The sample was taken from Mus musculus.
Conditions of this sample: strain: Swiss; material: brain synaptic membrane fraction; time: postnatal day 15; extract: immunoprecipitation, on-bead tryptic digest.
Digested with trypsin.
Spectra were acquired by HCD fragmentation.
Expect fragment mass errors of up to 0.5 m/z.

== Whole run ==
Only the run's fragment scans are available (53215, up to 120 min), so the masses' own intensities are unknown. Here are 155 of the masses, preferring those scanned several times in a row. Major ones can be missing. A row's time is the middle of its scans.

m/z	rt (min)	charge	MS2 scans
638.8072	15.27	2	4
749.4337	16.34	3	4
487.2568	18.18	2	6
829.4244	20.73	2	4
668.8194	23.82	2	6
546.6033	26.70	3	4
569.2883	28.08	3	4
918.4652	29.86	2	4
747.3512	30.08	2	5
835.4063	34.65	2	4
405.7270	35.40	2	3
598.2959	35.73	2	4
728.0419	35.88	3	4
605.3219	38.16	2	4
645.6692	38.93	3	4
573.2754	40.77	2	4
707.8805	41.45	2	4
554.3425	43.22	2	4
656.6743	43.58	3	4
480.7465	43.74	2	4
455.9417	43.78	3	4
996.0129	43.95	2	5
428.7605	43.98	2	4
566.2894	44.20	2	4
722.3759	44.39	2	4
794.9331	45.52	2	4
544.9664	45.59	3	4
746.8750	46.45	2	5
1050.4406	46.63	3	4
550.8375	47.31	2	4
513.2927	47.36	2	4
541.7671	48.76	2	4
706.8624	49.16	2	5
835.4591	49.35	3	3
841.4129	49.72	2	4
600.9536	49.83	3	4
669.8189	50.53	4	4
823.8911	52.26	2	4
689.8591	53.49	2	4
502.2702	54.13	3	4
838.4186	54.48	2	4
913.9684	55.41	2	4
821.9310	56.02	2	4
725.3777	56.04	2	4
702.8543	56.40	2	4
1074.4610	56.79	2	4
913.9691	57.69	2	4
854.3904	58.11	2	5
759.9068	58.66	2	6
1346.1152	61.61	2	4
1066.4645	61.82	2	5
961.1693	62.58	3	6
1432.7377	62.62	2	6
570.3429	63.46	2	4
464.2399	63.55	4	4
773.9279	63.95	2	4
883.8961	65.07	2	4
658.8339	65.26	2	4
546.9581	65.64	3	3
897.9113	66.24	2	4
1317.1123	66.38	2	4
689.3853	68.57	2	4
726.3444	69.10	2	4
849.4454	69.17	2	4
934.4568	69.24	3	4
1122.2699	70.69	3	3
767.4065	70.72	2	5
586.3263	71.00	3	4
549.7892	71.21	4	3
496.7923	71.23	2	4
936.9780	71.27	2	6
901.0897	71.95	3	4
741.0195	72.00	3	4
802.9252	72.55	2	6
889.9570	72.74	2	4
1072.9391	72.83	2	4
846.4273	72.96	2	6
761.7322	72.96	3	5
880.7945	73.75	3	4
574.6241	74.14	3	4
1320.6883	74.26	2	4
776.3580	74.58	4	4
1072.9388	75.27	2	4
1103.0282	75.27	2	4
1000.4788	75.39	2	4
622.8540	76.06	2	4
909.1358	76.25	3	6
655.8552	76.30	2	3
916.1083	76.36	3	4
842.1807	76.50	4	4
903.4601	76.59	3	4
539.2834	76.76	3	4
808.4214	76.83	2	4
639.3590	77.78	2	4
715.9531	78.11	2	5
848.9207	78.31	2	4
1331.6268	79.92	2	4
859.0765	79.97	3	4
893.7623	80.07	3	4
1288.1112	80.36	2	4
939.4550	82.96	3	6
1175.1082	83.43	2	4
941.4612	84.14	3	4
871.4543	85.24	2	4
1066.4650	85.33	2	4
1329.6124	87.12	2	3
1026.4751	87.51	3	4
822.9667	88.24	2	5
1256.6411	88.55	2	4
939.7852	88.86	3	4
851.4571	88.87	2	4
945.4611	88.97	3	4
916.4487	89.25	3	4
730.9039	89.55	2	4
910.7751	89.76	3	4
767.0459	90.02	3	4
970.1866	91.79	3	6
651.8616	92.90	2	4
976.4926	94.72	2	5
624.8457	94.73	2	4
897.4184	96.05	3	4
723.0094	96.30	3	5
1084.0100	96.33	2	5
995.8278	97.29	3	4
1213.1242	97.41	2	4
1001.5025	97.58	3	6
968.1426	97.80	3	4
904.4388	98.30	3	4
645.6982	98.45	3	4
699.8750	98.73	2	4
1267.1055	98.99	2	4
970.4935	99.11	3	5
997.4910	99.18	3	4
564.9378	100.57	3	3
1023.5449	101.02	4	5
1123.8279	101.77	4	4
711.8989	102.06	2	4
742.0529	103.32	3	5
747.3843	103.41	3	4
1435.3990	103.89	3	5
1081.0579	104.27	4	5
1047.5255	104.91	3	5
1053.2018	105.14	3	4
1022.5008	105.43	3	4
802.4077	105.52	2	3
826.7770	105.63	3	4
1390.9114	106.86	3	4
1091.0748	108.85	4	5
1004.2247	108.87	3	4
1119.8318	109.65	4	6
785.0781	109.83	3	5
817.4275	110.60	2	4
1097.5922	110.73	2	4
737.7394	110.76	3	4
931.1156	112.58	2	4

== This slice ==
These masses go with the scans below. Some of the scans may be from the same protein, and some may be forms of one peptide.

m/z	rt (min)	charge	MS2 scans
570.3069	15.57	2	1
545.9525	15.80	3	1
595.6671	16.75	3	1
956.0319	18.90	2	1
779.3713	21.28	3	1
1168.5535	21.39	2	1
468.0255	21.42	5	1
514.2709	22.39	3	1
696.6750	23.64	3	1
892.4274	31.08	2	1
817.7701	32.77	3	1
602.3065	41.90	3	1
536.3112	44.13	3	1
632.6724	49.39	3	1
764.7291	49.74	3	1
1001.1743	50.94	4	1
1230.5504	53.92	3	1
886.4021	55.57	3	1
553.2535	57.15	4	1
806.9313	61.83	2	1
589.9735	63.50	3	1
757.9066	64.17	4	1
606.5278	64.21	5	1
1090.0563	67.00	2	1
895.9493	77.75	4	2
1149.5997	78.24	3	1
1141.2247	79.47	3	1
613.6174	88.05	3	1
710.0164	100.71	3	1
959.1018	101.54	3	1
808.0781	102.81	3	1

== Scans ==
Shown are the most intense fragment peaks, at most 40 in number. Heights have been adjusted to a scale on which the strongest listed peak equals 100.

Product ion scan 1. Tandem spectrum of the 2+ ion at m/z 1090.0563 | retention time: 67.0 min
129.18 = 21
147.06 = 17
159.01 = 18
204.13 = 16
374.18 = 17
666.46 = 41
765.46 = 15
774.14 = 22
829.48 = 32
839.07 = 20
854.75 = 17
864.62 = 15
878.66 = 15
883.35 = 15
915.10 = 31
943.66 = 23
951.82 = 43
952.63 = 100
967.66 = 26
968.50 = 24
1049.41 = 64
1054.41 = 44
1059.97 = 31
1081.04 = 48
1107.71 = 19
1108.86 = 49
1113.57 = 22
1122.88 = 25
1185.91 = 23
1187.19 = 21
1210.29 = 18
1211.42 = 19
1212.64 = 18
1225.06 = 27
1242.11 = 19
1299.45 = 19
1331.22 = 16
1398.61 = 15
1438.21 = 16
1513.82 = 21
Peak annotations:
y1: 147.06
y5: 666.46
y17²⁺: 951.82
b13: 1398.61
b14: 1513.82
y1-H2O: 129.18
y3 or b3: 374.18
y15²⁺ or b15²⁺: 839.07
y8 or b9-H2O: 967.66
parent-H2O²⁺: 1081.04
Putative IDs:
#1 LYPEGLAQLARADDYEQVK | 0.90
Protein: V-type proton ATPase subunit d 1 (Atp6v0d1, P51863)

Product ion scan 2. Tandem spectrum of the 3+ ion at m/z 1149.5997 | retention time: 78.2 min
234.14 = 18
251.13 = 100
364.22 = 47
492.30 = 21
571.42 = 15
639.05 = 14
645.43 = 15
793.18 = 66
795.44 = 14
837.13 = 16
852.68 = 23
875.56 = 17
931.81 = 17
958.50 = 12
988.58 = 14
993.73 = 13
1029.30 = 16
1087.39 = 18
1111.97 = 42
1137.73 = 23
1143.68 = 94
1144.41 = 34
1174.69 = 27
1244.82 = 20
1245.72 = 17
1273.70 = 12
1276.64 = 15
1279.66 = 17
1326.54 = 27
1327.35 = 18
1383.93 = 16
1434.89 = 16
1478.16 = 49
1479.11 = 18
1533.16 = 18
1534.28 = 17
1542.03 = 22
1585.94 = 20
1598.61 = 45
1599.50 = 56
Peak annotations:
y5: 645.43
y7: 875.56
y8: 988.58
y10: 1174.69
y11: 1273.70
y14²⁺: 793.18
y18²⁺: 993.73
y19²⁺: 1029.30
y23²⁺: 1244.82
y24²⁺: 1326.54
y25²⁺: 1383.93
y27²⁺: 1478.16
y28²⁺: 1542.03
y29²⁺: 1598.61
y30³⁺: 1111.97
b2: 251.13
b3: 364.22
b4: 492.30
b7: 795.44
b8: 958.50
b11: 1276.64
b11²⁺: 639.05
b15²⁺: 852.68
b17²⁺: 931.81
b20²⁺: 1087.39
b29²⁺: 1585.94
b2-NH3: 234.14
Putative IDs:
#1 LHLQSTDYGNFLANEASPLTVSVIDDKLKEK picked at isotope +1 | 0.65
#2 LHLQSTDYGNFLAN(deam)EASPLTVSVIDDKLKEK | 0.15
#3 none of these | 0.20
Protein: V-type proton ATPase subunit d 1 (Atp6v0d1, P51863), if the peptide is right

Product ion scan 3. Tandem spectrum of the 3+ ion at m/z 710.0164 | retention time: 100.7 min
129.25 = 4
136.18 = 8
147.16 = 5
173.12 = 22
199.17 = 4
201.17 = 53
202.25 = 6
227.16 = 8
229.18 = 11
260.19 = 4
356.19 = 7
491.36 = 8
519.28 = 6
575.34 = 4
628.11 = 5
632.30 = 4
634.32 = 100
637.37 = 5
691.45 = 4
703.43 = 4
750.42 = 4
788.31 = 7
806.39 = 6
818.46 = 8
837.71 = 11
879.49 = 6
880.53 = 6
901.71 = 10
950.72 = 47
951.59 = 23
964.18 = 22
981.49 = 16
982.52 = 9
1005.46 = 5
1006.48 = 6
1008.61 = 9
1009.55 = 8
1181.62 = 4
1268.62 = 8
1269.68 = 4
Peak annotations:
y1: 147.16
y6: 703.43
y7: 818.46
y8: 981.49
y8²⁺: 491.36
y10: 1181.62
y11: 1268.62
y12²⁺: 691.45
y14²⁺: 837.71
y15²⁺: 901.71
y16²⁺: 950.72
y16³⁺: 634.32
b2: 229.18
a2: 201.17
imm(Y): 136.18
y8 isotope: 982.52
y11 isotope: 1269.68
Putative IDs:
#1 DLPEEYLSSIYDEIEGKK | 0.99
Protein: Brefeldin A-inhibited guanine nucleotide-exchange protein 2 (Arfgef2, A2A5R2)

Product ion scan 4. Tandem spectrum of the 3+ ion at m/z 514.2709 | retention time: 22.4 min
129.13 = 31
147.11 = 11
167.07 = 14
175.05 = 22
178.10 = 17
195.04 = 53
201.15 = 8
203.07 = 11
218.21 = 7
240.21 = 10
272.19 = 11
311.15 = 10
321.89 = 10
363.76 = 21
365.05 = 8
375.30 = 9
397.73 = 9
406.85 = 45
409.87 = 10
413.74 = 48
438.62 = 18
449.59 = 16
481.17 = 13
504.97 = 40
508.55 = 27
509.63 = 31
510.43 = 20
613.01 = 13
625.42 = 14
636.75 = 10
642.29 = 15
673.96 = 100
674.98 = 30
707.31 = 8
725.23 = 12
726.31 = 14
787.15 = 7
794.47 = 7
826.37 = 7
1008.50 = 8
Peak annotations:
y1: 175.05
y5: 642.29
y5²⁺: 321.89
y9: 1008.50
y9²⁺: 504.97
y12²⁺: 625.42
y13²⁺: 673.96
b2: 195.04
a2: 167.07
y4²⁺ or y2-H2O: 272.19
parent-H2O³⁺: 508.55
Putative IDs:
#1 GHPAAVPGPDVPRDR | 0.90
Protein: Melanoma-associated antigen E1 (Magee1, Q6PCZ4)

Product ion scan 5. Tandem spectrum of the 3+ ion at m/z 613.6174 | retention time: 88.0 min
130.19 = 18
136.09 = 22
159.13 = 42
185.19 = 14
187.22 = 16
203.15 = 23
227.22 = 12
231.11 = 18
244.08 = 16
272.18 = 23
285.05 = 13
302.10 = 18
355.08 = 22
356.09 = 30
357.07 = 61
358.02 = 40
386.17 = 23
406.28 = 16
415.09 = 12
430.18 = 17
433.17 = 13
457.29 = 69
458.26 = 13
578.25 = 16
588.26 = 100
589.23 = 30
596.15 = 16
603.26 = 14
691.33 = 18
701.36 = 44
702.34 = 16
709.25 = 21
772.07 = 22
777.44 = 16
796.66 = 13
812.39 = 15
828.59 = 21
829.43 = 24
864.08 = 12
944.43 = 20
Peak annotations:
y2: 272.18
y3: 386.17
y4: 457.29
y5: 588.26
y6: 701.36
y7: 829.43
y8: 944.43
b2: 231.11
b4: 433.17
b5: 596.15
b6: 709.25
y7-NH3: 812.39
b5-H2O: 578.25
a2: 203.15
b4-H2O or y7²⁺: 415.09
imm(Y): 136.09
imm(W): 159.13
y4 isotope: 458.26
y5 isotope: 589.23
y6 isotope: 702.34
Putative IDs:
#1 TESDYIWDQLMANPR | 0.99
Protein: FH1/FH2 domain-containing protein 3 (Fhod3, Q76LL6)

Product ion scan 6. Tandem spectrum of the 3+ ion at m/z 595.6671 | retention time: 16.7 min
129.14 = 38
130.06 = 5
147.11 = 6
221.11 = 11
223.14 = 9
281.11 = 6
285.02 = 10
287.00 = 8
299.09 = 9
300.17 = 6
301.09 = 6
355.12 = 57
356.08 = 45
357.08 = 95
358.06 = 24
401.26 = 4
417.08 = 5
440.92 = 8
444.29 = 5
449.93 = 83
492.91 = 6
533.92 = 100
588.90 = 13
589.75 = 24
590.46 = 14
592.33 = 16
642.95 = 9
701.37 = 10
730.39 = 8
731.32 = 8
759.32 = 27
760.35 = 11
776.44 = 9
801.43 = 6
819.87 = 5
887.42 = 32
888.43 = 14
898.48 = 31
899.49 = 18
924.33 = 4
Peak annotations:
y1: 147.11
y7: 730.39
y8: 801.43
y8²⁺: 401.26
y9: 898.48
y9²⁺: 449.93
y15³⁺: 533.92
b7: 759.32
b8: 887.42
b8²⁺: 444.29
b9²⁺: 492.91
b12²⁺: 642.95
b15²⁺: 776.44
b16²⁺: 819.87
y1-H2O: 129.14
y3-H2O: 287.00
y9-H2O²⁺: 440.92
parent-H2O³⁺: 589.75
b7 isotope: 760.35
b8 isotope: 888.43
y9 isotope: 899.49
Putative IDs:
#1 ADSRESLKPATKPVASK | 0.90
Protein: Microtubule-associated protein 1B (Map1b, P14873)

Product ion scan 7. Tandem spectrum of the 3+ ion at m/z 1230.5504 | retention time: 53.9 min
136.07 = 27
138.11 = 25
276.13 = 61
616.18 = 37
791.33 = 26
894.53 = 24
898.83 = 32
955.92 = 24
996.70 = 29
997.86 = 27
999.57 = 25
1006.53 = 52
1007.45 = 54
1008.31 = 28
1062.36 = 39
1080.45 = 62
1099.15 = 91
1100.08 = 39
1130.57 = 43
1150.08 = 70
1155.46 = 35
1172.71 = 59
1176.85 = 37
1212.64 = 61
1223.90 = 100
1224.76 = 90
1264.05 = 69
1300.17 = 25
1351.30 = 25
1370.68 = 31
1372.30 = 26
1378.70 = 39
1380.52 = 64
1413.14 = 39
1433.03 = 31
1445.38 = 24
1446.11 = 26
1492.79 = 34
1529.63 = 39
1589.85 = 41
Peak annotations:
y2: 276.13
y5: 616.18
y14: 1529.63
y20²⁺: 1006.53
y23²⁺: 1176.85
y25²⁺: 1264.05
b14: 1589.85
b21²⁺: 1080.45
b18-NH3²⁺ or b18-H2O²⁺: 955.92
parent-H2O³⁺: 1223.90
imm(Y): 136.07
Putative IDs:
#1 YSNFSSNSFQSSRPSPGPSGSPSYASSFSSPQDTR picked at isotope +2 | 0.85
#2 none of these | 0.15
Protein: FH1/FH2 domain-containing protein 3 (Fhod3, Q76LL6)

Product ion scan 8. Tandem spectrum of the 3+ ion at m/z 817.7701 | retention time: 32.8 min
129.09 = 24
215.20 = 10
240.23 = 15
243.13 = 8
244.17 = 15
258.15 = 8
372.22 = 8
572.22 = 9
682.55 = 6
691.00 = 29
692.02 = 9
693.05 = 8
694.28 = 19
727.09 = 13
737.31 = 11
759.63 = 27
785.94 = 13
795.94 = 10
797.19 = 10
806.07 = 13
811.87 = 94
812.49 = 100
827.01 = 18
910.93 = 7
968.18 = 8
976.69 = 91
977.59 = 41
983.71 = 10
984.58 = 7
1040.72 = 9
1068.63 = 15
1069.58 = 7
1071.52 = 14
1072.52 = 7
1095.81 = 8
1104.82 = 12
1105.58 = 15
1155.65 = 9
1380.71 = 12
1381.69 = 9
Peak annotations:
y2: 244.17
y11: 1068.63
y12: 1155.65
y14: 1380.71
y14²⁺: 691.00
y19²⁺: 976.69
y20²⁺: 1040.72
y20³⁺: 694.28
y21²⁺: 1105.58
y21³⁺: 737.31
b2: 243.13
b3: 372.22
b9: 1071.52
b16²⁺: 910.93
b21²⁺: 1104.82
y1-H2O: 129.09
b21-H2O²⁺: 1095.81
a2: 215.20
parent-H2O³⁺: 811.87
y11 isotope: 1069.58
b9 isotope: 1072.52
y14 isotope: 1381.69
Putative IDs:
#1 ELEKPMQSKPQSPVIQATAGSPK | 0.90
Protein: Brefeldin A-inhibited guanine nucleotide-exchange protein 2 (Arfgef2, A2A5R2)

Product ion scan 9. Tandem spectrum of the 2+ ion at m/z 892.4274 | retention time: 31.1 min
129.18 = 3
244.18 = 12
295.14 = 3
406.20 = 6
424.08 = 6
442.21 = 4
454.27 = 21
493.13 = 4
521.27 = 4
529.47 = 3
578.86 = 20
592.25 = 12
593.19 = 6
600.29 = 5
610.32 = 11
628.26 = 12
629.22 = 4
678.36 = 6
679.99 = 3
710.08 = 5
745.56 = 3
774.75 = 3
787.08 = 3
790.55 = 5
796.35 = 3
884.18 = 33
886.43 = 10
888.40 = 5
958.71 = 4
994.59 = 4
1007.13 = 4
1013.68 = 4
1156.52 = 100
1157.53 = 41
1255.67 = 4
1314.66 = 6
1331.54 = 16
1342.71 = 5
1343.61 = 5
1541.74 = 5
Peak annotations:
y12: 1156.52
y12²⁺: 578.86
y13: 1255.67
y14: 1342.71
b5: 442.21
b6: 529.47
b7: 628.26
b11: 994.59
y11-H2O²⁺: 521.27
b5-H2O: 424.08
b7-H2O: 610.32
a7: 600.29
b7 isotope: 629.22
y12 isotope: 1157.53
Putative IDs:
#1 EGPSASVPPTASEGSSAPR | 0.60
#2 none of these | 0.40
Protein: Melanoma-associated antigen E1 (Magee1, Q6PCZ4), if the peptide is right

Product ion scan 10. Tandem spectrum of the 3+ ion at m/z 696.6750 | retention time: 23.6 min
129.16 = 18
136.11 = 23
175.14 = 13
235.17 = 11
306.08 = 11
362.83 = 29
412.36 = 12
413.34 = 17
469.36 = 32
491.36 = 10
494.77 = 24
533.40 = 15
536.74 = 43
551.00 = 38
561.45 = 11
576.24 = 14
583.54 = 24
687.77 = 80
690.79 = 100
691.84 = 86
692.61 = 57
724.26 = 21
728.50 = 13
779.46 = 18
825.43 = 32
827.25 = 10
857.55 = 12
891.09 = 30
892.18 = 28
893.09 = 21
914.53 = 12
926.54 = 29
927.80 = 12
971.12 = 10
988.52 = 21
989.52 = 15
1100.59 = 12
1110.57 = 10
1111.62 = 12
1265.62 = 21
Peak annotations:
y1: 175.14
y4: 533.40
y6: 825.43
y6²⁺: 413.34
y7: 988.52
y7²⁺: 494.77
y8²⁺: 576.24
y10: 1265.62
b6²⁺: 362.83
b7²⁺: 412.36
b9²⁺: 469.36
b10: 1100.59
b10²⁺: 551.00
parent-H2O³⁺: 690.79
imm(Y): 136.11
y7 isotope: 989.52
Putative IDs:
#1 TIRTHDVGGYYYEKTER | 0.99
Protein: Microtubule-associated protein 1B (Map1b, P14873)

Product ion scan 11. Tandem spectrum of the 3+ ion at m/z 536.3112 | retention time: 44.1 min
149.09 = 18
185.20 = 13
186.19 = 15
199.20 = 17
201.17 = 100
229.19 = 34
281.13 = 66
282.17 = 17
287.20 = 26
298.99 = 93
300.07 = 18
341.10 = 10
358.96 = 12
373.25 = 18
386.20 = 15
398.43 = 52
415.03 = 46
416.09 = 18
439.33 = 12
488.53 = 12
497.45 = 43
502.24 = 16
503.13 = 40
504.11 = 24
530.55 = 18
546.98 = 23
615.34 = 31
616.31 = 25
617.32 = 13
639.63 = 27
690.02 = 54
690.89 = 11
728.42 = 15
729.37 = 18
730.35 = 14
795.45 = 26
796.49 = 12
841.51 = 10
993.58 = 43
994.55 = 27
Peak annotations:
y4: 502.24
y7: 795.45
y7²⁺: 398.43
y9: 993.58
y9²⁺: 497.45
y10²⁺: 546.98
y12²⁺: 639.63
y13²⁺: 690.02
b2: 229.19
y9-H2O²⁺: 488.53
a2: 201.17
parent-H2O³⁺: 530.55
y7 isotope: 796.49
y9 isotope: 994.55
Putative IDs:
#1 DLTGQVPTPPVKQVK | 0.99
Protein: Microtubule-associated protein 1B (Map1b, P14873)

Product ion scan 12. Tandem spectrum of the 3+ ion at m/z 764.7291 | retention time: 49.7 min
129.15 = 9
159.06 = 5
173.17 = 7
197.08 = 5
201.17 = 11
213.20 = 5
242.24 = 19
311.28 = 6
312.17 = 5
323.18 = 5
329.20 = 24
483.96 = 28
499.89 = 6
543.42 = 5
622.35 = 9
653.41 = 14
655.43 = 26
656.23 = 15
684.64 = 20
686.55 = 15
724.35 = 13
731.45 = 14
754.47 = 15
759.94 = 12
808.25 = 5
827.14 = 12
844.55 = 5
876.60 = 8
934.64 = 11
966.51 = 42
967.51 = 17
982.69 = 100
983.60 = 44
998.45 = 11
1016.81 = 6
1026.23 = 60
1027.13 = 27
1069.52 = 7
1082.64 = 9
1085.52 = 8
Peak annotations:
y6: 653.41
y7: 754.47
y9: 966.51
y9²⁺: 483.96
y15²⁺: 827.14
y16²⁺: 876.60
y18²⁺: 982.69
y19²⁺: 1026.23
y19³⁺: 684.64
y20²⁺: 1082.64
b4: 329.20
b4-H2O: 311.28
b7-H2O: 622.35
b2 or y1-H2O: 129.15
b3 or y2-H2O: 242.24
y9 isotope: 967.51
Putative IDs:
#1 GAISPDVESQDKVPDTPPAQLK | 0.90
Protein: FH1/FH2 domain-containing protein 3 (Fhod3, Q76LL6)

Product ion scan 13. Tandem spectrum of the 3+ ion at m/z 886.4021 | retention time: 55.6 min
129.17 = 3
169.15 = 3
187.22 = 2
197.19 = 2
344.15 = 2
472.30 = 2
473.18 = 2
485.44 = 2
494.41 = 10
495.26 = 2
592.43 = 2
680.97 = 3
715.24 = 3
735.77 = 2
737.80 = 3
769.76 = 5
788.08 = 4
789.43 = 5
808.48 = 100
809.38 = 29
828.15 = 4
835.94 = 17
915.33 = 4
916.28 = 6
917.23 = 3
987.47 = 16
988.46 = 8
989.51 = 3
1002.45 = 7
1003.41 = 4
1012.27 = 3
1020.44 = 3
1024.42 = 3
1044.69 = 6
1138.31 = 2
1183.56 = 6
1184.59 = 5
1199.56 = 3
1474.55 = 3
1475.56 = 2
Peak annotations:
y4: 472.30
y9: 987.47
y9²⁺: 494.41
y11: 1183.56
y11²⁺: 592.43
b6: 715.24
b8: 915.33
b9: 1002.45
b13: 1474.55
b13²⁺: 737.80
b15²⁺: 835.94
y1-H2O: 129.17
y9 isotope: 988.46
b9 isotope: 1003.41
y11 isotope: 1184.59
b13 isotope: 1475.56
Putative IDs:
#1 DENERASLSPMDEPVPDSESPVEK | 0.90
Protein: Microtubule-associated protein 1B (Map1b, P14873)

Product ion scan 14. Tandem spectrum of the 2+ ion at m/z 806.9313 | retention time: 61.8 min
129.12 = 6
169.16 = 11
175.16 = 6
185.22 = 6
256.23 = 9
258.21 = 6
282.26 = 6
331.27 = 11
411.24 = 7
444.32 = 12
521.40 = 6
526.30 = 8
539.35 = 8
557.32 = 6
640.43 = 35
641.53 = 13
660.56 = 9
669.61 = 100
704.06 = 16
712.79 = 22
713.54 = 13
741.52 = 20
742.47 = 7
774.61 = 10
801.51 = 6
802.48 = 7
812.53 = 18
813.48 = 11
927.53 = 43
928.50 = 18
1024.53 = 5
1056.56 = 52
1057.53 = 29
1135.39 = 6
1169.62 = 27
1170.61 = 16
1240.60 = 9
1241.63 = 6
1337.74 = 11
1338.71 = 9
Peak annotations:
y1: 175.16
y3: 331.27
y6: 640.43
y7: 741.52
y8: 812.53
y9: 927.53
y10: 1056.56
y12: 1240.60
y13: 1337.74
y13²⁺: 669.61
y14²⁺: 712.79
b6: 557.32
b8: 801.51
y2-H2O: 256.23
y5-NH3: 526.30
y13-H2O²⁺: 660.56
y14-H2O²⁺: 704.06
b3-H2O: 258.21
b6-H2O: 539.35
y4 or b5: 444.32
b12 or y11: 1169.62
y6 isotope: 641.53
y7 isotope: 742.47
y8 isotope: 813.48
y9 isotope: 928.50
y10 isotope: 1057.53
y12 isotope: 1241.63
y13 isotope: 1338.71
Putative IDs:
#1 TSSPALEDATPVLGVR | 0.99
Protein: FH1/FH2 domain-containing protein 3 (Fhod3, Q76LL6)

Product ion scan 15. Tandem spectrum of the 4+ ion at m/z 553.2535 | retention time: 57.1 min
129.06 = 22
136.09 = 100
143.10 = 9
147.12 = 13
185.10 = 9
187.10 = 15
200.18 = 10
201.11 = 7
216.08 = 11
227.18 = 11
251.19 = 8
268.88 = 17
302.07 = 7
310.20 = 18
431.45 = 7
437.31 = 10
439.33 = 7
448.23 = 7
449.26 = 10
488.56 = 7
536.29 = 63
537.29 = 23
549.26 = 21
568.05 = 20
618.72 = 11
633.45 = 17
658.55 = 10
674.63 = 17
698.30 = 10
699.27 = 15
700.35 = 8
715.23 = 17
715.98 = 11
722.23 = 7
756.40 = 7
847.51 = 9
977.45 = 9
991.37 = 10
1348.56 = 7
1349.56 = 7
Peak annotations:
y1: 147.12
y2: 310.20
y3: 439.33
y4: 536.29
y4²⁺: 268.88
y5: 699.27
y7: 977.45
b2: 187.10
b3: 302.07
b6: 722.23
b12: 1348.56
b12²⁺: 674.63
b13²⁺: 756.40
y1-H2O: 129.06
b4-NH3: 448.23
imm(Y): 136.09
y4 isotope: 537.29
y5 isotope: 700.35
b12 isotope: 1349.56
Putative IDs:
#1 ADDYEQVKNVADYYPEYK | 0.99
Protein: V-type proton ATPase subunit d 1 (Atp6v0d1, P51863)

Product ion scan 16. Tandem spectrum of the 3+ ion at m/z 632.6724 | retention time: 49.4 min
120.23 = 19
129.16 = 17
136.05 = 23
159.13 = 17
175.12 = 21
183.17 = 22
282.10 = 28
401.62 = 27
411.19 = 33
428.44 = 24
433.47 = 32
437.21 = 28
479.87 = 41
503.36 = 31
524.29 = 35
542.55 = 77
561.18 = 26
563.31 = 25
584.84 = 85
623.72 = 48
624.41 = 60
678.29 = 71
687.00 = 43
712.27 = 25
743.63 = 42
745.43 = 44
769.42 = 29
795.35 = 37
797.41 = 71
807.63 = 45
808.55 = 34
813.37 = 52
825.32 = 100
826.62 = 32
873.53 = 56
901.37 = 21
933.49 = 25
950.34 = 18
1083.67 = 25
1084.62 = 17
Peak annotations:
y4: 503.36
y6: 745.43
y7: 873.53
y7²⁺: 437.21
y9: 1083.67
y9²⁺: 542.55
y12²⁺: 687.00
y13²⁺: 743.63
y15³⁺: 584.84
b3: 282.10
b4: 411.19
b5: 524.29
b7: 712.27
b8: 813.37
b15²⁺: 797.41
y1-H2O: 129.16
b6-H2O: 563.31
y9 isotope: 1084.62
Putative IDs:
#1 SGHELGMTPLQELSLRK | 0.99
Protein: Brefeldin A-inhibited guanine nucleotide-exchange protein 2 (Arfgef2, A2A5R2)

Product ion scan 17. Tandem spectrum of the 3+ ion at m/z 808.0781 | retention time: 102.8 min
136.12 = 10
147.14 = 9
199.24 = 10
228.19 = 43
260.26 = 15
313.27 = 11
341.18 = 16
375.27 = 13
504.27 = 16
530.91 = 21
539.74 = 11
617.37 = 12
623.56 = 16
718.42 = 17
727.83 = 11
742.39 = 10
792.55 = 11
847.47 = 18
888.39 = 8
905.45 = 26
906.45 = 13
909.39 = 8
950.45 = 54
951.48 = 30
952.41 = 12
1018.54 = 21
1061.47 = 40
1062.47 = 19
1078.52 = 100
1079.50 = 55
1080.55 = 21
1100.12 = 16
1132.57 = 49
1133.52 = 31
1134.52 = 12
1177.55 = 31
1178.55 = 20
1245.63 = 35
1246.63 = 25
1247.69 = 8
Peak annotations:
y1: 147.14
y2: 260.26
y3: 375.27
y4: 504.27
y5: 617.37
y6: 718.42
y7: 847.47
y8: 950.45
y9: 1078.52
y9²⁺: 539.74
y10: 1177.55
b3: 228.19
b4: 341.18
b8: 742.39
b9: 905.45
b10: 1018.54
b11: 1132.57
b12: 1245.63
b12²⁺: 623.56
y9-NH3: 1061.47
b9-NH3: 888.39
b14-H2O²⁺: 727.83
a4: 313.27
imm(Y): 136.12
b9 isotope: 906.45
y8 isotope: 951.48
y9-NH3 isotope: 1062.47
y9 isotope: 1079.50
b11 isotope: 1133.52
y10 isotope: 1178.55
b12 isotope: 1246.63
Putative IDs:
#1 AGVLSQADYLNLVQCETLEDLK | 0.99
Protein: V-type proton ATPase subunit d 1 (Atp6v0d1, P51863)

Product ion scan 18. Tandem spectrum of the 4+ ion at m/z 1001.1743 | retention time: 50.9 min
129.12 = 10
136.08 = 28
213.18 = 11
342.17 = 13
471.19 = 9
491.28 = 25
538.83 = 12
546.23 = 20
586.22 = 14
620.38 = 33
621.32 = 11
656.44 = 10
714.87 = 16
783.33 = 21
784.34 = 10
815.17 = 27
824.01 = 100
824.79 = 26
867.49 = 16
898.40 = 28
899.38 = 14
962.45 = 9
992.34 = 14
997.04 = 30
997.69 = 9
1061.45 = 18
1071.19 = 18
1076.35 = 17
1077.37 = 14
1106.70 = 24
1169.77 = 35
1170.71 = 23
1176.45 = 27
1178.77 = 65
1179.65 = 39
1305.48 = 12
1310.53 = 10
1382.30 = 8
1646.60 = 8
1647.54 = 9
Peak annotations:
y4: 491.28
y6: 783.33
y7: 898.40
y8: 1061.45
y9: 1176.45
y10: 1305.48
y13: 1646.60
y13²⁺: 824.01
y14²⁺: 867.49
y24²⁺: 1382.30
b6: 546.23
b10: 962.45
b11: 1076.35
b11²⁺: 538.83
b13: 1310.53
b20²⁺: 1071.19
b21²⁺: 1106.70
b23²⁺: 1178.77
y1-H2O: 129.12
b23-H2O²⁺: 1169.77
y5 or b12²⁺: 620.38
parent-H2O⁴⁺: 997.04
imm(Y): 136.08
y6 isotope: 784.34
y7 isotope: 899.38
b11 isotope: 1077.37
y13 isotope: 1647.54
Putative IDs:
#1 DSGGKTPGDFNYAYQKPENAAGSPDEEDYDYESQEK | 0.90
Protein: Microtubule-associated protein 1B (Map1b, P14873)

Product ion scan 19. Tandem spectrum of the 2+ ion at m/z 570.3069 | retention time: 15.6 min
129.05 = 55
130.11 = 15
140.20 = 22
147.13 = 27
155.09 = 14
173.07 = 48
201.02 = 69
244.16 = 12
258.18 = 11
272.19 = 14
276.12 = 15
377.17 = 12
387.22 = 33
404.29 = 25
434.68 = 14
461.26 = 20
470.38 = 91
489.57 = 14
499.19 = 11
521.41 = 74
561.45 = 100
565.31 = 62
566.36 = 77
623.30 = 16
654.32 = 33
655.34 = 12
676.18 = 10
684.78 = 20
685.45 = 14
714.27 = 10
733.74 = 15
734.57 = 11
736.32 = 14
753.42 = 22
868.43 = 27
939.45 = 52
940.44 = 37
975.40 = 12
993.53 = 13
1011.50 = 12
Peak annotations:
y1: 147.13
y2: 276.12
y3: 404.29
y5: 654.32
y6: 753.42
y6²⁺: 377.17
y7: 868.43
y7²⁺: 434.68
y8: 939.45
y8²⁺: 470.38
b2: 201.02
b3: 272.19
b4: 387.22
b6: 623.30
b7: 736.32
b9: 993.53
y1-H2O: 129.05
y2-H2O: 258.18
y8-H2O²⁺: 461.26
b9-H2O: 975.40
a2: 173.07
a3: 244.16
parent-H2O²⁺: 561.45
y5 isotope: 655.34
y8 isotope: 940.44
Putative IDs:
#1 AEADVHLKEK | 0.99
Protein: Microtubule-associated protein 1B (Map1b, P14873)

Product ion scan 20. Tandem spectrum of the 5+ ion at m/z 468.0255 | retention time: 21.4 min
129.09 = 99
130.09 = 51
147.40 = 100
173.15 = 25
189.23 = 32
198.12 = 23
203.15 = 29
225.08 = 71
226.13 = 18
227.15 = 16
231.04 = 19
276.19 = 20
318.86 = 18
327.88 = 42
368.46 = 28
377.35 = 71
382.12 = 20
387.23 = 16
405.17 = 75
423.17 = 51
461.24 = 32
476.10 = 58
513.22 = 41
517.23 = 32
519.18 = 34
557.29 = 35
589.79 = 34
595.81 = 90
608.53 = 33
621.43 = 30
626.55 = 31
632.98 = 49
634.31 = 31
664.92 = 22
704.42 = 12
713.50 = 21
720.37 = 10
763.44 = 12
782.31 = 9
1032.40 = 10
Peak annotations:
y2: 276.19
y4: 517.23
y5²⁺: 327.88
y6²⁺: 377.35
y11²⁺: 634.31
y13²⁺: 713.50
y13³⁺: 476.10
y14³⁺: 519.18
y15³⁺: 557.29
y16³⁺: 595.81
b2: 225.08
b4: 423.17
b7: 782.31
y1-H2O: 129.09
y3-NH3: 387.23
y13-H2O²⁺: 704.42
b4-H2O: 405.17
Putative IDs:
#1 HSPTEDDESAKAEADVHLKEK | 0.99
Protein: Microtubule-associated protein 1B (Map1b, P14873)

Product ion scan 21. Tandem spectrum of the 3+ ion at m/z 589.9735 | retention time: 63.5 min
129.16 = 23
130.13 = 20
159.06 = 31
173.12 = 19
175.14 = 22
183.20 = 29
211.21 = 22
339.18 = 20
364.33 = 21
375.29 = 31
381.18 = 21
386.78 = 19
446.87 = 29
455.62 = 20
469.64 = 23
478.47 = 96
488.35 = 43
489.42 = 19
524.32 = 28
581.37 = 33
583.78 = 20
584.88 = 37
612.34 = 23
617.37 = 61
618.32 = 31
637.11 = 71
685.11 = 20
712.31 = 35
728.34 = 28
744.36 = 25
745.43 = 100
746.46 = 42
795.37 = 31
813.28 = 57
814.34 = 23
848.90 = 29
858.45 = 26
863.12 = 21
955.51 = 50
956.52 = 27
Compared with scan 16, this peptide measures about 128.10 Da lighter. The peaks in common include scan 16's b5, b7 and b8. Moved by the same mass, divided by the ion's charge: scan 16's y4 to 375.29 (y3 here), y6 to 617.37 (y5 here), y7 to 745.43 (y6 here), y9 to 955.51 (y8 here), y9²⁺ to 478.47 (y8²⁺ here).
Peak annotations:
y1: 175.14
y3: 375.29
y4: 488.35
y5: 617.37
y6: 745.43
y7: 858.45
y8: 955.51
y8²⁺: 478.47
y13²⁺: 744.36
b5: 524.32
b6: 581.37
b7: 712.31
b8: 813.28
b9²⁺: 455.62
y6-NH3: 728.34
b9-H2O²⁺: 446.87
y4 isotope: 489.42
y5 isotope: 618.32
y6 isotope: 746.46
b8 isotope: 814.34
y8 isotope: 956.52
Putative IDs:
#1 SGHELGMTPLQELSLR | 0.99
Protein: Brefeldin A-inhibited guanine nucleotide-exchange protein 2 (Arfgef2, A2A5R2)

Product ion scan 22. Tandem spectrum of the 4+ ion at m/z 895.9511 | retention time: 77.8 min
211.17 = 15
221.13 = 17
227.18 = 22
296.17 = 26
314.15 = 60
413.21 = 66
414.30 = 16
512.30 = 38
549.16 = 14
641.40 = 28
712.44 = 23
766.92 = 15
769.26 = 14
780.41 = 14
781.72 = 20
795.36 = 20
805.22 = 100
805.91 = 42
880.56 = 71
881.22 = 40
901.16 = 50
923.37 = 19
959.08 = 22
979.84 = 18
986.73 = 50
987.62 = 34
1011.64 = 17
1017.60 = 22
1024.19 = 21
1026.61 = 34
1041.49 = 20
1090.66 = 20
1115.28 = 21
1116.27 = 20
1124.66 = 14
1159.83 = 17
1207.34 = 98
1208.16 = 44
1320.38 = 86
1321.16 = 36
Peak annotations:
y14²⁺: 781.72
y17²⁺: 901.16
y19²⁺: 986.73
y22²⁺: 1115.28
y24²⁺: 1207.34
y24³⁺: 805.22
y26²⁺: 1320.38
y26³⁺: 880.56
y30³⁺: 1024.19
b3: 314.15
b4: 413.21
b5: 512.30
b6: 641.40
b7: 712.44
b3-H2O: 296.17
b8-H2O: 795.36
b4 isotope: 414.30
Putative IDs:
#1 (ac)-ATVVVEATEPEPSGSIGNPAASTSPSLSHRFLDSK | 0.90
Protein: Microtubule-associated protein 1B (Map1b, P14873)

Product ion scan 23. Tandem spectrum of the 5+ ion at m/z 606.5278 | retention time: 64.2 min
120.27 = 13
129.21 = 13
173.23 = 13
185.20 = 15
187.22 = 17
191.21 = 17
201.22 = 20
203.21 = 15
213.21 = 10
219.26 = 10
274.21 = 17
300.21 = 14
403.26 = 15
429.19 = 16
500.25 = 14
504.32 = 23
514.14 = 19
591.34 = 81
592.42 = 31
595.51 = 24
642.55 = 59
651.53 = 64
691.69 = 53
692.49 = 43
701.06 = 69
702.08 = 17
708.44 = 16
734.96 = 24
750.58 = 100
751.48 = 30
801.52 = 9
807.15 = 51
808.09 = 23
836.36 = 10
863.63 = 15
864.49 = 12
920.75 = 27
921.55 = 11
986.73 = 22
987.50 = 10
Peak annotations:
y2: 274.21
y3: 403.26
y4: 504.32
y5: 591.34
y11²⁺: 595.51
b11²⁺: 651.53
b12²⁺: 701.06
b13²⁺: 750.58
b14²⁺: 807.15
b15²⁺: 863.63
b16²⁺: 920.75
y5 isotope: 592.42
Putative IDs:
#1 ILHHRSDVLETVVLINPSDEAVSTEVR | 0.90
Protein: Microtubule-associated protein 1B (Map1b, P14873)

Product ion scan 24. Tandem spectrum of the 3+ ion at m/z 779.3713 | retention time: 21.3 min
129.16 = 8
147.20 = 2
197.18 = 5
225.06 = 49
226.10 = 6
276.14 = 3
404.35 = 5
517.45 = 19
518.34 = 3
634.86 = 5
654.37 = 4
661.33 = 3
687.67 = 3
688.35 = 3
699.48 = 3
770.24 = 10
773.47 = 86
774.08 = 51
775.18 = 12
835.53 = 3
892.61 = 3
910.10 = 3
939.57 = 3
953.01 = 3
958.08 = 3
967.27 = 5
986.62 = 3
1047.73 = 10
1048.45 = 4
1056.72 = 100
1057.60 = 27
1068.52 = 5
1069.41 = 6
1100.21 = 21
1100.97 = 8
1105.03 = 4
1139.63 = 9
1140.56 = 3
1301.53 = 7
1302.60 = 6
Same neutral mass as scan 20, in a different charge state and at about the same time. The peaks in common include scan 20's b2, y2 and y4.
Peak annotations:
y1: 147.20
y2: 276.14
y3: 404.35
y4: 517.45
y5: 654.37
y8: 939.57
y9: 1068.52
y10: 1139.63
y15²⁺: 835.53
y19²⁺: 1056.72
y20²⁺: 1100.21
b2: 225.06
b10: 1069.41
b13²⁺: 699.48
y1-H2O: 129.16
y19-H2O²⁺: 1047.73
a2: 197.18
parent-H2O³⁺: 773.47
y4 isotope: 518.34
y10 isotope: 1140.56
Putative IDs:
#1 HSPTEDDESAKAEADVHLKEK | 0.99
Protein: Microtubule-associated protein 1B (Map1b, P14873)

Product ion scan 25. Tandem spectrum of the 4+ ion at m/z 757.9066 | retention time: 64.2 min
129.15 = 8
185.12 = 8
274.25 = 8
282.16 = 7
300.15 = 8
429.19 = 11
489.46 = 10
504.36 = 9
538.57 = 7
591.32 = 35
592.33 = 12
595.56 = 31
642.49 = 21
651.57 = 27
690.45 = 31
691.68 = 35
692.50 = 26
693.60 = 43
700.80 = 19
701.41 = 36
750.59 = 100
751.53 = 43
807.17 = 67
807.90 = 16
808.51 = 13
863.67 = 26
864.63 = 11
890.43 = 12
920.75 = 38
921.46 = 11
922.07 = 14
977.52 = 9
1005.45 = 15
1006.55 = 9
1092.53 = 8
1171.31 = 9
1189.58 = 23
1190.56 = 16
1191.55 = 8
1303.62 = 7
The same neutral mass as scan 23, in a different charge state and at about the same time. Recurring here: that scan's b13²⁺, b14²⁺, b15²⁺, b16²⁺, y2, y4, y5 and y11²⁺.
Peak annotations:
y2: 274.25
y4: 504.36
y5: 591.32
y6: 690.45
y8: 890.43
y9: 1005.45
y10: 1092.53
y11: 1189.58
y11²⁺: 595.56
y12: 1303.62
b11²⁺: 651.57
b13²⁺: 750.59
b14²⁺: 807.17
b14³⁺: 538.57
b15²⁺: 863.67
b16²⁺: 920.75
b11-H2O²⁺: 642.49
b12²⁺ or y13-NH3²⁺: 700.80
y5 isotope: 592.33
y9 isotope: 1006.55
y11 isotope: 1190.56
Putative IDs:
#1 ILHHRSDVLETVVLINPSDEAVSTEVR | 0.99
Protein: Microtubule-associated protein 1B (Map1b, P14873)

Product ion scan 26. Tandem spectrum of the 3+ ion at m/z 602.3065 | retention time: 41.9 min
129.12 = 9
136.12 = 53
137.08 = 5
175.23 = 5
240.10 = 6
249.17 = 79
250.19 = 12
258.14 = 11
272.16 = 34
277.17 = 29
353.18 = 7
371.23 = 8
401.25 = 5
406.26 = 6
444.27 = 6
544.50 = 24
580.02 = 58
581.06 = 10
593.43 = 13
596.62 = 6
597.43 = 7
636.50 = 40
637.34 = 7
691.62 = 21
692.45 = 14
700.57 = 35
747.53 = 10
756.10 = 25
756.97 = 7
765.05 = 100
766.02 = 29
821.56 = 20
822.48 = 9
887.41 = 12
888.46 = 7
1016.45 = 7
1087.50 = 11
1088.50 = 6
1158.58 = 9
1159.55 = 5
Peak annotations:
y1: 175.23
y2: 272.16
y3: 401.25
y7: 887.41
y7²⁺: 444.27
y8: 1016.45
y9: 1087.50
y9²⁺: 544.50
y10: 1158.58
y10²⁺: 580.02
y11²⁺: 636.50
y12²⁺: 700.57
y13²⁺: 765.05
y14²⁺: 821.56
b2: 277.17
b3: 406.26
y13-H2O²⁺: 756.10
a2: 249.17
parent-H2O³⁺: 596.62
imm(Y): 136.12
y7 isotope: 888.46
y9 isotope: 1088.50
y10 isotope: 1159.55
Putative IDs:
#1 YLEQLAAETQEKEPR | 0.99
Protein: FH1/FH2 domain-containing protein 3 (Fhod3, Q76LL6)

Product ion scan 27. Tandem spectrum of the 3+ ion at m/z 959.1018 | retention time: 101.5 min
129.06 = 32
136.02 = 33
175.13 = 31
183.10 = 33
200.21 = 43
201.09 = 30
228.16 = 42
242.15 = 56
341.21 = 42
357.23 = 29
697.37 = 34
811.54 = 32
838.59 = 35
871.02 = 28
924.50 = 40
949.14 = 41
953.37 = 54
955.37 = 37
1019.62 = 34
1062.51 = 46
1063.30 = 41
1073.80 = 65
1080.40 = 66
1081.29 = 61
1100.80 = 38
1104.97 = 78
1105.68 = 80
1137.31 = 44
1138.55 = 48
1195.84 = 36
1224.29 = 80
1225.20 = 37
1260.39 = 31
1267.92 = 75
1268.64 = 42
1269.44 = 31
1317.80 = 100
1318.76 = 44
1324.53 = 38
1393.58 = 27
Peak annotations:
y1: 175.13
y7: 811.54
y8: 924.50
y10: 1138.55
y17²⁺: 955.37
y20²⁺: 1137.31
y22²⁺: 1260.39
y23²⁺: 1317.80
b2: 242.15
b3: 357.23
parent-H2O³⁺: 953.37
Putative IDs:
#1 IQDMDFTDLGEEDDIDVLDVDLGHR | 0.90
Protein: FH1/FH2 domain-containing protein 3 (Fhod3, Q76LL6)

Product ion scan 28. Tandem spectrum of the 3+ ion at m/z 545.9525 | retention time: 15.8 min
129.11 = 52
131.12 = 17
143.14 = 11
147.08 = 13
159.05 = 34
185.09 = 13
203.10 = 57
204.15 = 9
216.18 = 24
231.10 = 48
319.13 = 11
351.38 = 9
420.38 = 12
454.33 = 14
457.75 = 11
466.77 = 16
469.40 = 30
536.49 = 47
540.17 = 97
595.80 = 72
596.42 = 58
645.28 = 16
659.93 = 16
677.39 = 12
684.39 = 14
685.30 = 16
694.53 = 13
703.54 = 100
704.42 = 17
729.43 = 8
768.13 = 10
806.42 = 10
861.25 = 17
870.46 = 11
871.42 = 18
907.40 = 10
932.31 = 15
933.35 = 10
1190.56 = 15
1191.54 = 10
Peak annotations:
y1: 147.08
y4: 420.38
y6: 677.39
y7: 806.42
y8: 907.40
y8²⁺: 454.33
y11: 1190.56
y11²⁺: 595.80
y12²⁺: 659.93
y13²⁺: 703.54
y13³⁺: 469.40
y14²⁺: 768.13
b2: 231.10
b7: 729.43
y1-H2O: 129.11
y2-H2O: 216.18
y13-H2O²⁺: 694.53
a2: 203.10
parent-H2O³⁺: 540.17
y11 isotope: 1191.54
Putative IDs:
#1 TESKPSVTEKEVSSK | 0.99
Protein: Microtubule-associated protein 1B (Map1b, P14873)

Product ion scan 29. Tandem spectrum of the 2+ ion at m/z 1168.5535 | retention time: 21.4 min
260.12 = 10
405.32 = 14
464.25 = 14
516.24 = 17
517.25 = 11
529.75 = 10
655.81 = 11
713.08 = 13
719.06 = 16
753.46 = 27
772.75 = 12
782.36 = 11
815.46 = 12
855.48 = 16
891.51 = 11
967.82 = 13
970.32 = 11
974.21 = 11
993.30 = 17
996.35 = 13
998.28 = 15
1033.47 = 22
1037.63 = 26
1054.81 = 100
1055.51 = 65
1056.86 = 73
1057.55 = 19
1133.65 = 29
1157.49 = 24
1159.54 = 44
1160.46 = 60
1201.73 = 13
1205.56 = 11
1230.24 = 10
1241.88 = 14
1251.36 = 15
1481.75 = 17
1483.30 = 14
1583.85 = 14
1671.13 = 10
Peak annotations:
y6: 753.46
y19²⁺: 1056.86
b7: 782.36
b9: 998.28
b15: 1583.85
b4-H2O: 405.32
b12-NH3: 1251.36
a9: 970.32
parent-H2O²⁺: 1159.54
parent-NH3²⁺: 1160.46
Putative IDs:
#1 HSPTEDDESAKAEADVHLKEK | 0.90
Protein: Microtubule-associated protein 1B (Map1b, P14873)

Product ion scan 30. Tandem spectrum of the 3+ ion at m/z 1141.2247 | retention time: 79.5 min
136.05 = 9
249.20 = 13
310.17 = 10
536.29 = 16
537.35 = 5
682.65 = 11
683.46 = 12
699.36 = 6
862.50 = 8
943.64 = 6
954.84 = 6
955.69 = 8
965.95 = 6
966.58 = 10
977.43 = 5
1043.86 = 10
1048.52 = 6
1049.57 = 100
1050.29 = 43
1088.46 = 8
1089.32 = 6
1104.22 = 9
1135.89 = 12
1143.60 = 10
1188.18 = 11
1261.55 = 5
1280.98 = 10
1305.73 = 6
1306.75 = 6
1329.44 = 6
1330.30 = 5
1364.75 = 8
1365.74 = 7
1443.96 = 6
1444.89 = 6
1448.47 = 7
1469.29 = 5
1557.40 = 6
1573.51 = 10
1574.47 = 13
Against scan 15, the neutral mass is about 1211.67 Da heavier. Recurring here: scan 15's y2, y4, y5 and y7.
Peak annotations:
y2: 310.17
y4: 536.29
y5: 699.36
y6: 862.50
y7: 977.43
y8: 1048.52
y10: 1261.55
y27²⁺: 1573.51
y27³⁺: 1049.57
b23²⁺: 1280.98
b25²⁺: 1443.96
a2: 249.20
imm(Y): 136.05
y4 isotope: 537.35
Putative IDs:
#1 LYPEGLAQLARADDYEQVKNVADYYPEYK | 0.90
Protein: V-type proton ATPase subunit d 1 (Atp6v0d1, P51863)

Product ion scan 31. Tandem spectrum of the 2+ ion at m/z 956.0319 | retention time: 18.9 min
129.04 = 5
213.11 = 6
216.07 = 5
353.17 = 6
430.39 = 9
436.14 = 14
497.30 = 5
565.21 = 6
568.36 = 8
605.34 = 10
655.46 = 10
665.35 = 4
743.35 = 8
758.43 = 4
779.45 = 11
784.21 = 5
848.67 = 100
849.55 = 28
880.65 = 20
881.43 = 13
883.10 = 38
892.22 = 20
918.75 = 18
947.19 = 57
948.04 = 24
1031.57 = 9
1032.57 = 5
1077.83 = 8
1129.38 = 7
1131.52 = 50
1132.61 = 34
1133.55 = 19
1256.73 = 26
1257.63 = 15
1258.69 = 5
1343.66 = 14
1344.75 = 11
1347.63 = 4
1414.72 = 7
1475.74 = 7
Peak annotations:
y4: 436.14
y5: 565.21
y10: 1031.57
y12: 1256.73
y13: 1343.66
y14: 1414.72
y15²⁺: 743.35
y17²⁺: 848.67
b2: 216.07
b5: 497.30
b6: 568.36
b7: 655.46
b9: 880.65
b15: 1475.74
b18²⁺: 883.10
y1-H2O: 129.04
a12: 1077.83
parent-H2O²⁺: 947.19
y10 isotope: 1032.57
y12 isotope: 1257.63
y13 isotope: 1344.75
Putative IDs:
#1 SKPLAASPKPGALKESSDK | 0.99
Protein: Microtubule-associated protein 1B (Map1b, P14873)

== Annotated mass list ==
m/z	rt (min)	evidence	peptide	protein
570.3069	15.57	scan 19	AEADVHLKEK	Map1b
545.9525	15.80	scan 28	TESKPSVTEKEVSSK	Map1b
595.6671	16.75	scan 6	ADSRESLKPATKPVASK	Map1b
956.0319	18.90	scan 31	SKPLAASPKPGALKESSDK	Map1b
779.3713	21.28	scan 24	HSPTEDDESAKAEADVHLKEK	Map1b
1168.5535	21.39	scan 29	HSPTEDDESAKAEADVHLKEK	Map1b
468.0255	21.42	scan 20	HSPTEDDESAKAEADVHLKEK	Map1b
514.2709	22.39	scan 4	GHPAAVPGPDVPRDR	Magee1
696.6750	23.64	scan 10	TIRTHDVGGYYYEKTER	Map1b
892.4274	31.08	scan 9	EGPSASVPPTASEGSSAPR (uncertain)	Magee1, if the peptide is right
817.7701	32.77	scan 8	ELEKPMQSKPQSPVIQATAGSPK	Arfgef2
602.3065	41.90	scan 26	YLEQLAAETQEKEPR	Fhod3
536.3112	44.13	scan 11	DLTGQVPTPPVKQVK	Map1b
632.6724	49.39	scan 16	SGHELGMTPLQELSLRK	Arfgef2
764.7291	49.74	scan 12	GAISPDVESQDKVPDTPPAQLK	Fhod3
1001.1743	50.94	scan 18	DSGGKTPGDFNYAYQKPENAAGSPDEEDYDYESQEK	Map1b
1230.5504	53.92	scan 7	YSNFSSNSFQSSRPSPGPSGSPSYASSFSSPQDTR picked at isotope +2	Fhod3
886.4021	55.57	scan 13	DENERASLSPMDEPVPDSESPVEK	Map1b
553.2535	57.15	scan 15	ADDYEQVKNVADYYPEYK	Atp6v0d1
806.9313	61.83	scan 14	TSSPALEDATPVLGVR	Fhod3
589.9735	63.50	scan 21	SGHELGMTPLQELSLR	Arfgef2
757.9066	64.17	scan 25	ILHHRSDVLETVVLINPSDEAVSTEVR	Map1b
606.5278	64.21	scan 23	ILHHRSDVLETVVLINPSDEAVSTEVR	Map1b
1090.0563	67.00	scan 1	LYPEGLAQLARADDYEQVK	Atp6v0d1
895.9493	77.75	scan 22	(ac)-ATVVVEATEPEPSGSIGNPAASTSPSLSHRFLDSK	Map1b
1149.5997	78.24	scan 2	LHLQSTDYGNFLANEASPLTVSVIDDKLKEK picked at isotope +1 (uncertain)	Atp6v0d1, if the peptide is right
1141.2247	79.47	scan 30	LYPEGLAQLARADDYEQVKNVADYYPEYK	Atp6v0d1
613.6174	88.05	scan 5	TESDYIWDQLMANPR	Fhod3
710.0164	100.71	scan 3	DLPEEYLSSIYDEIEGKK	Arfgef2
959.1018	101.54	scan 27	IQDMDFTDLGEEDDIDVLDVDLGHR	Fhod3
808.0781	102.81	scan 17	AGVLSQADYLNLVQCETLEDLK	Atp6v0d1

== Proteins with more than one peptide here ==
- Scans 1, 15, 17 and 30: 4 peptides of V-type proton ATPase subunit d 1 (Atp6v0d1, P51863). These scans cover residues 25-46 and 247-275 of its 351 residues. Scan 2 may belong here too.
- Scans 3, 8, 16 and 21: 4 peptides of Brefeldin A-inhibited guanine nucleotide-exchange protein 2 (Arfgef2, A2A5R2). These scans cover residues 207-229, 552-568 and 816-833 of its 1792 residues.
- Scans 5, 7, 12, 14, 26 and 27: 6 peptides of FH1/FH2 domain-containing protein 3 (Fhod3, Q76LL6). These scans cover residues 552-586, 651-665, 918-954, 958-982 and 1475-1490 of its 1578 residues.
- Scans 6, 10, 11, 13, 18, 19, 20, 22, 23, 24, 25, 28, 29 and 31: 11 peptides of Microtubule-associated protein 1B (Map1b, P14873). These scans cover residues 2-36, 99-125, 520-534, 539-555, 596-610, 966-986, 1365-1388, 1855-1907 and 2261-2279 of its 2464 residues.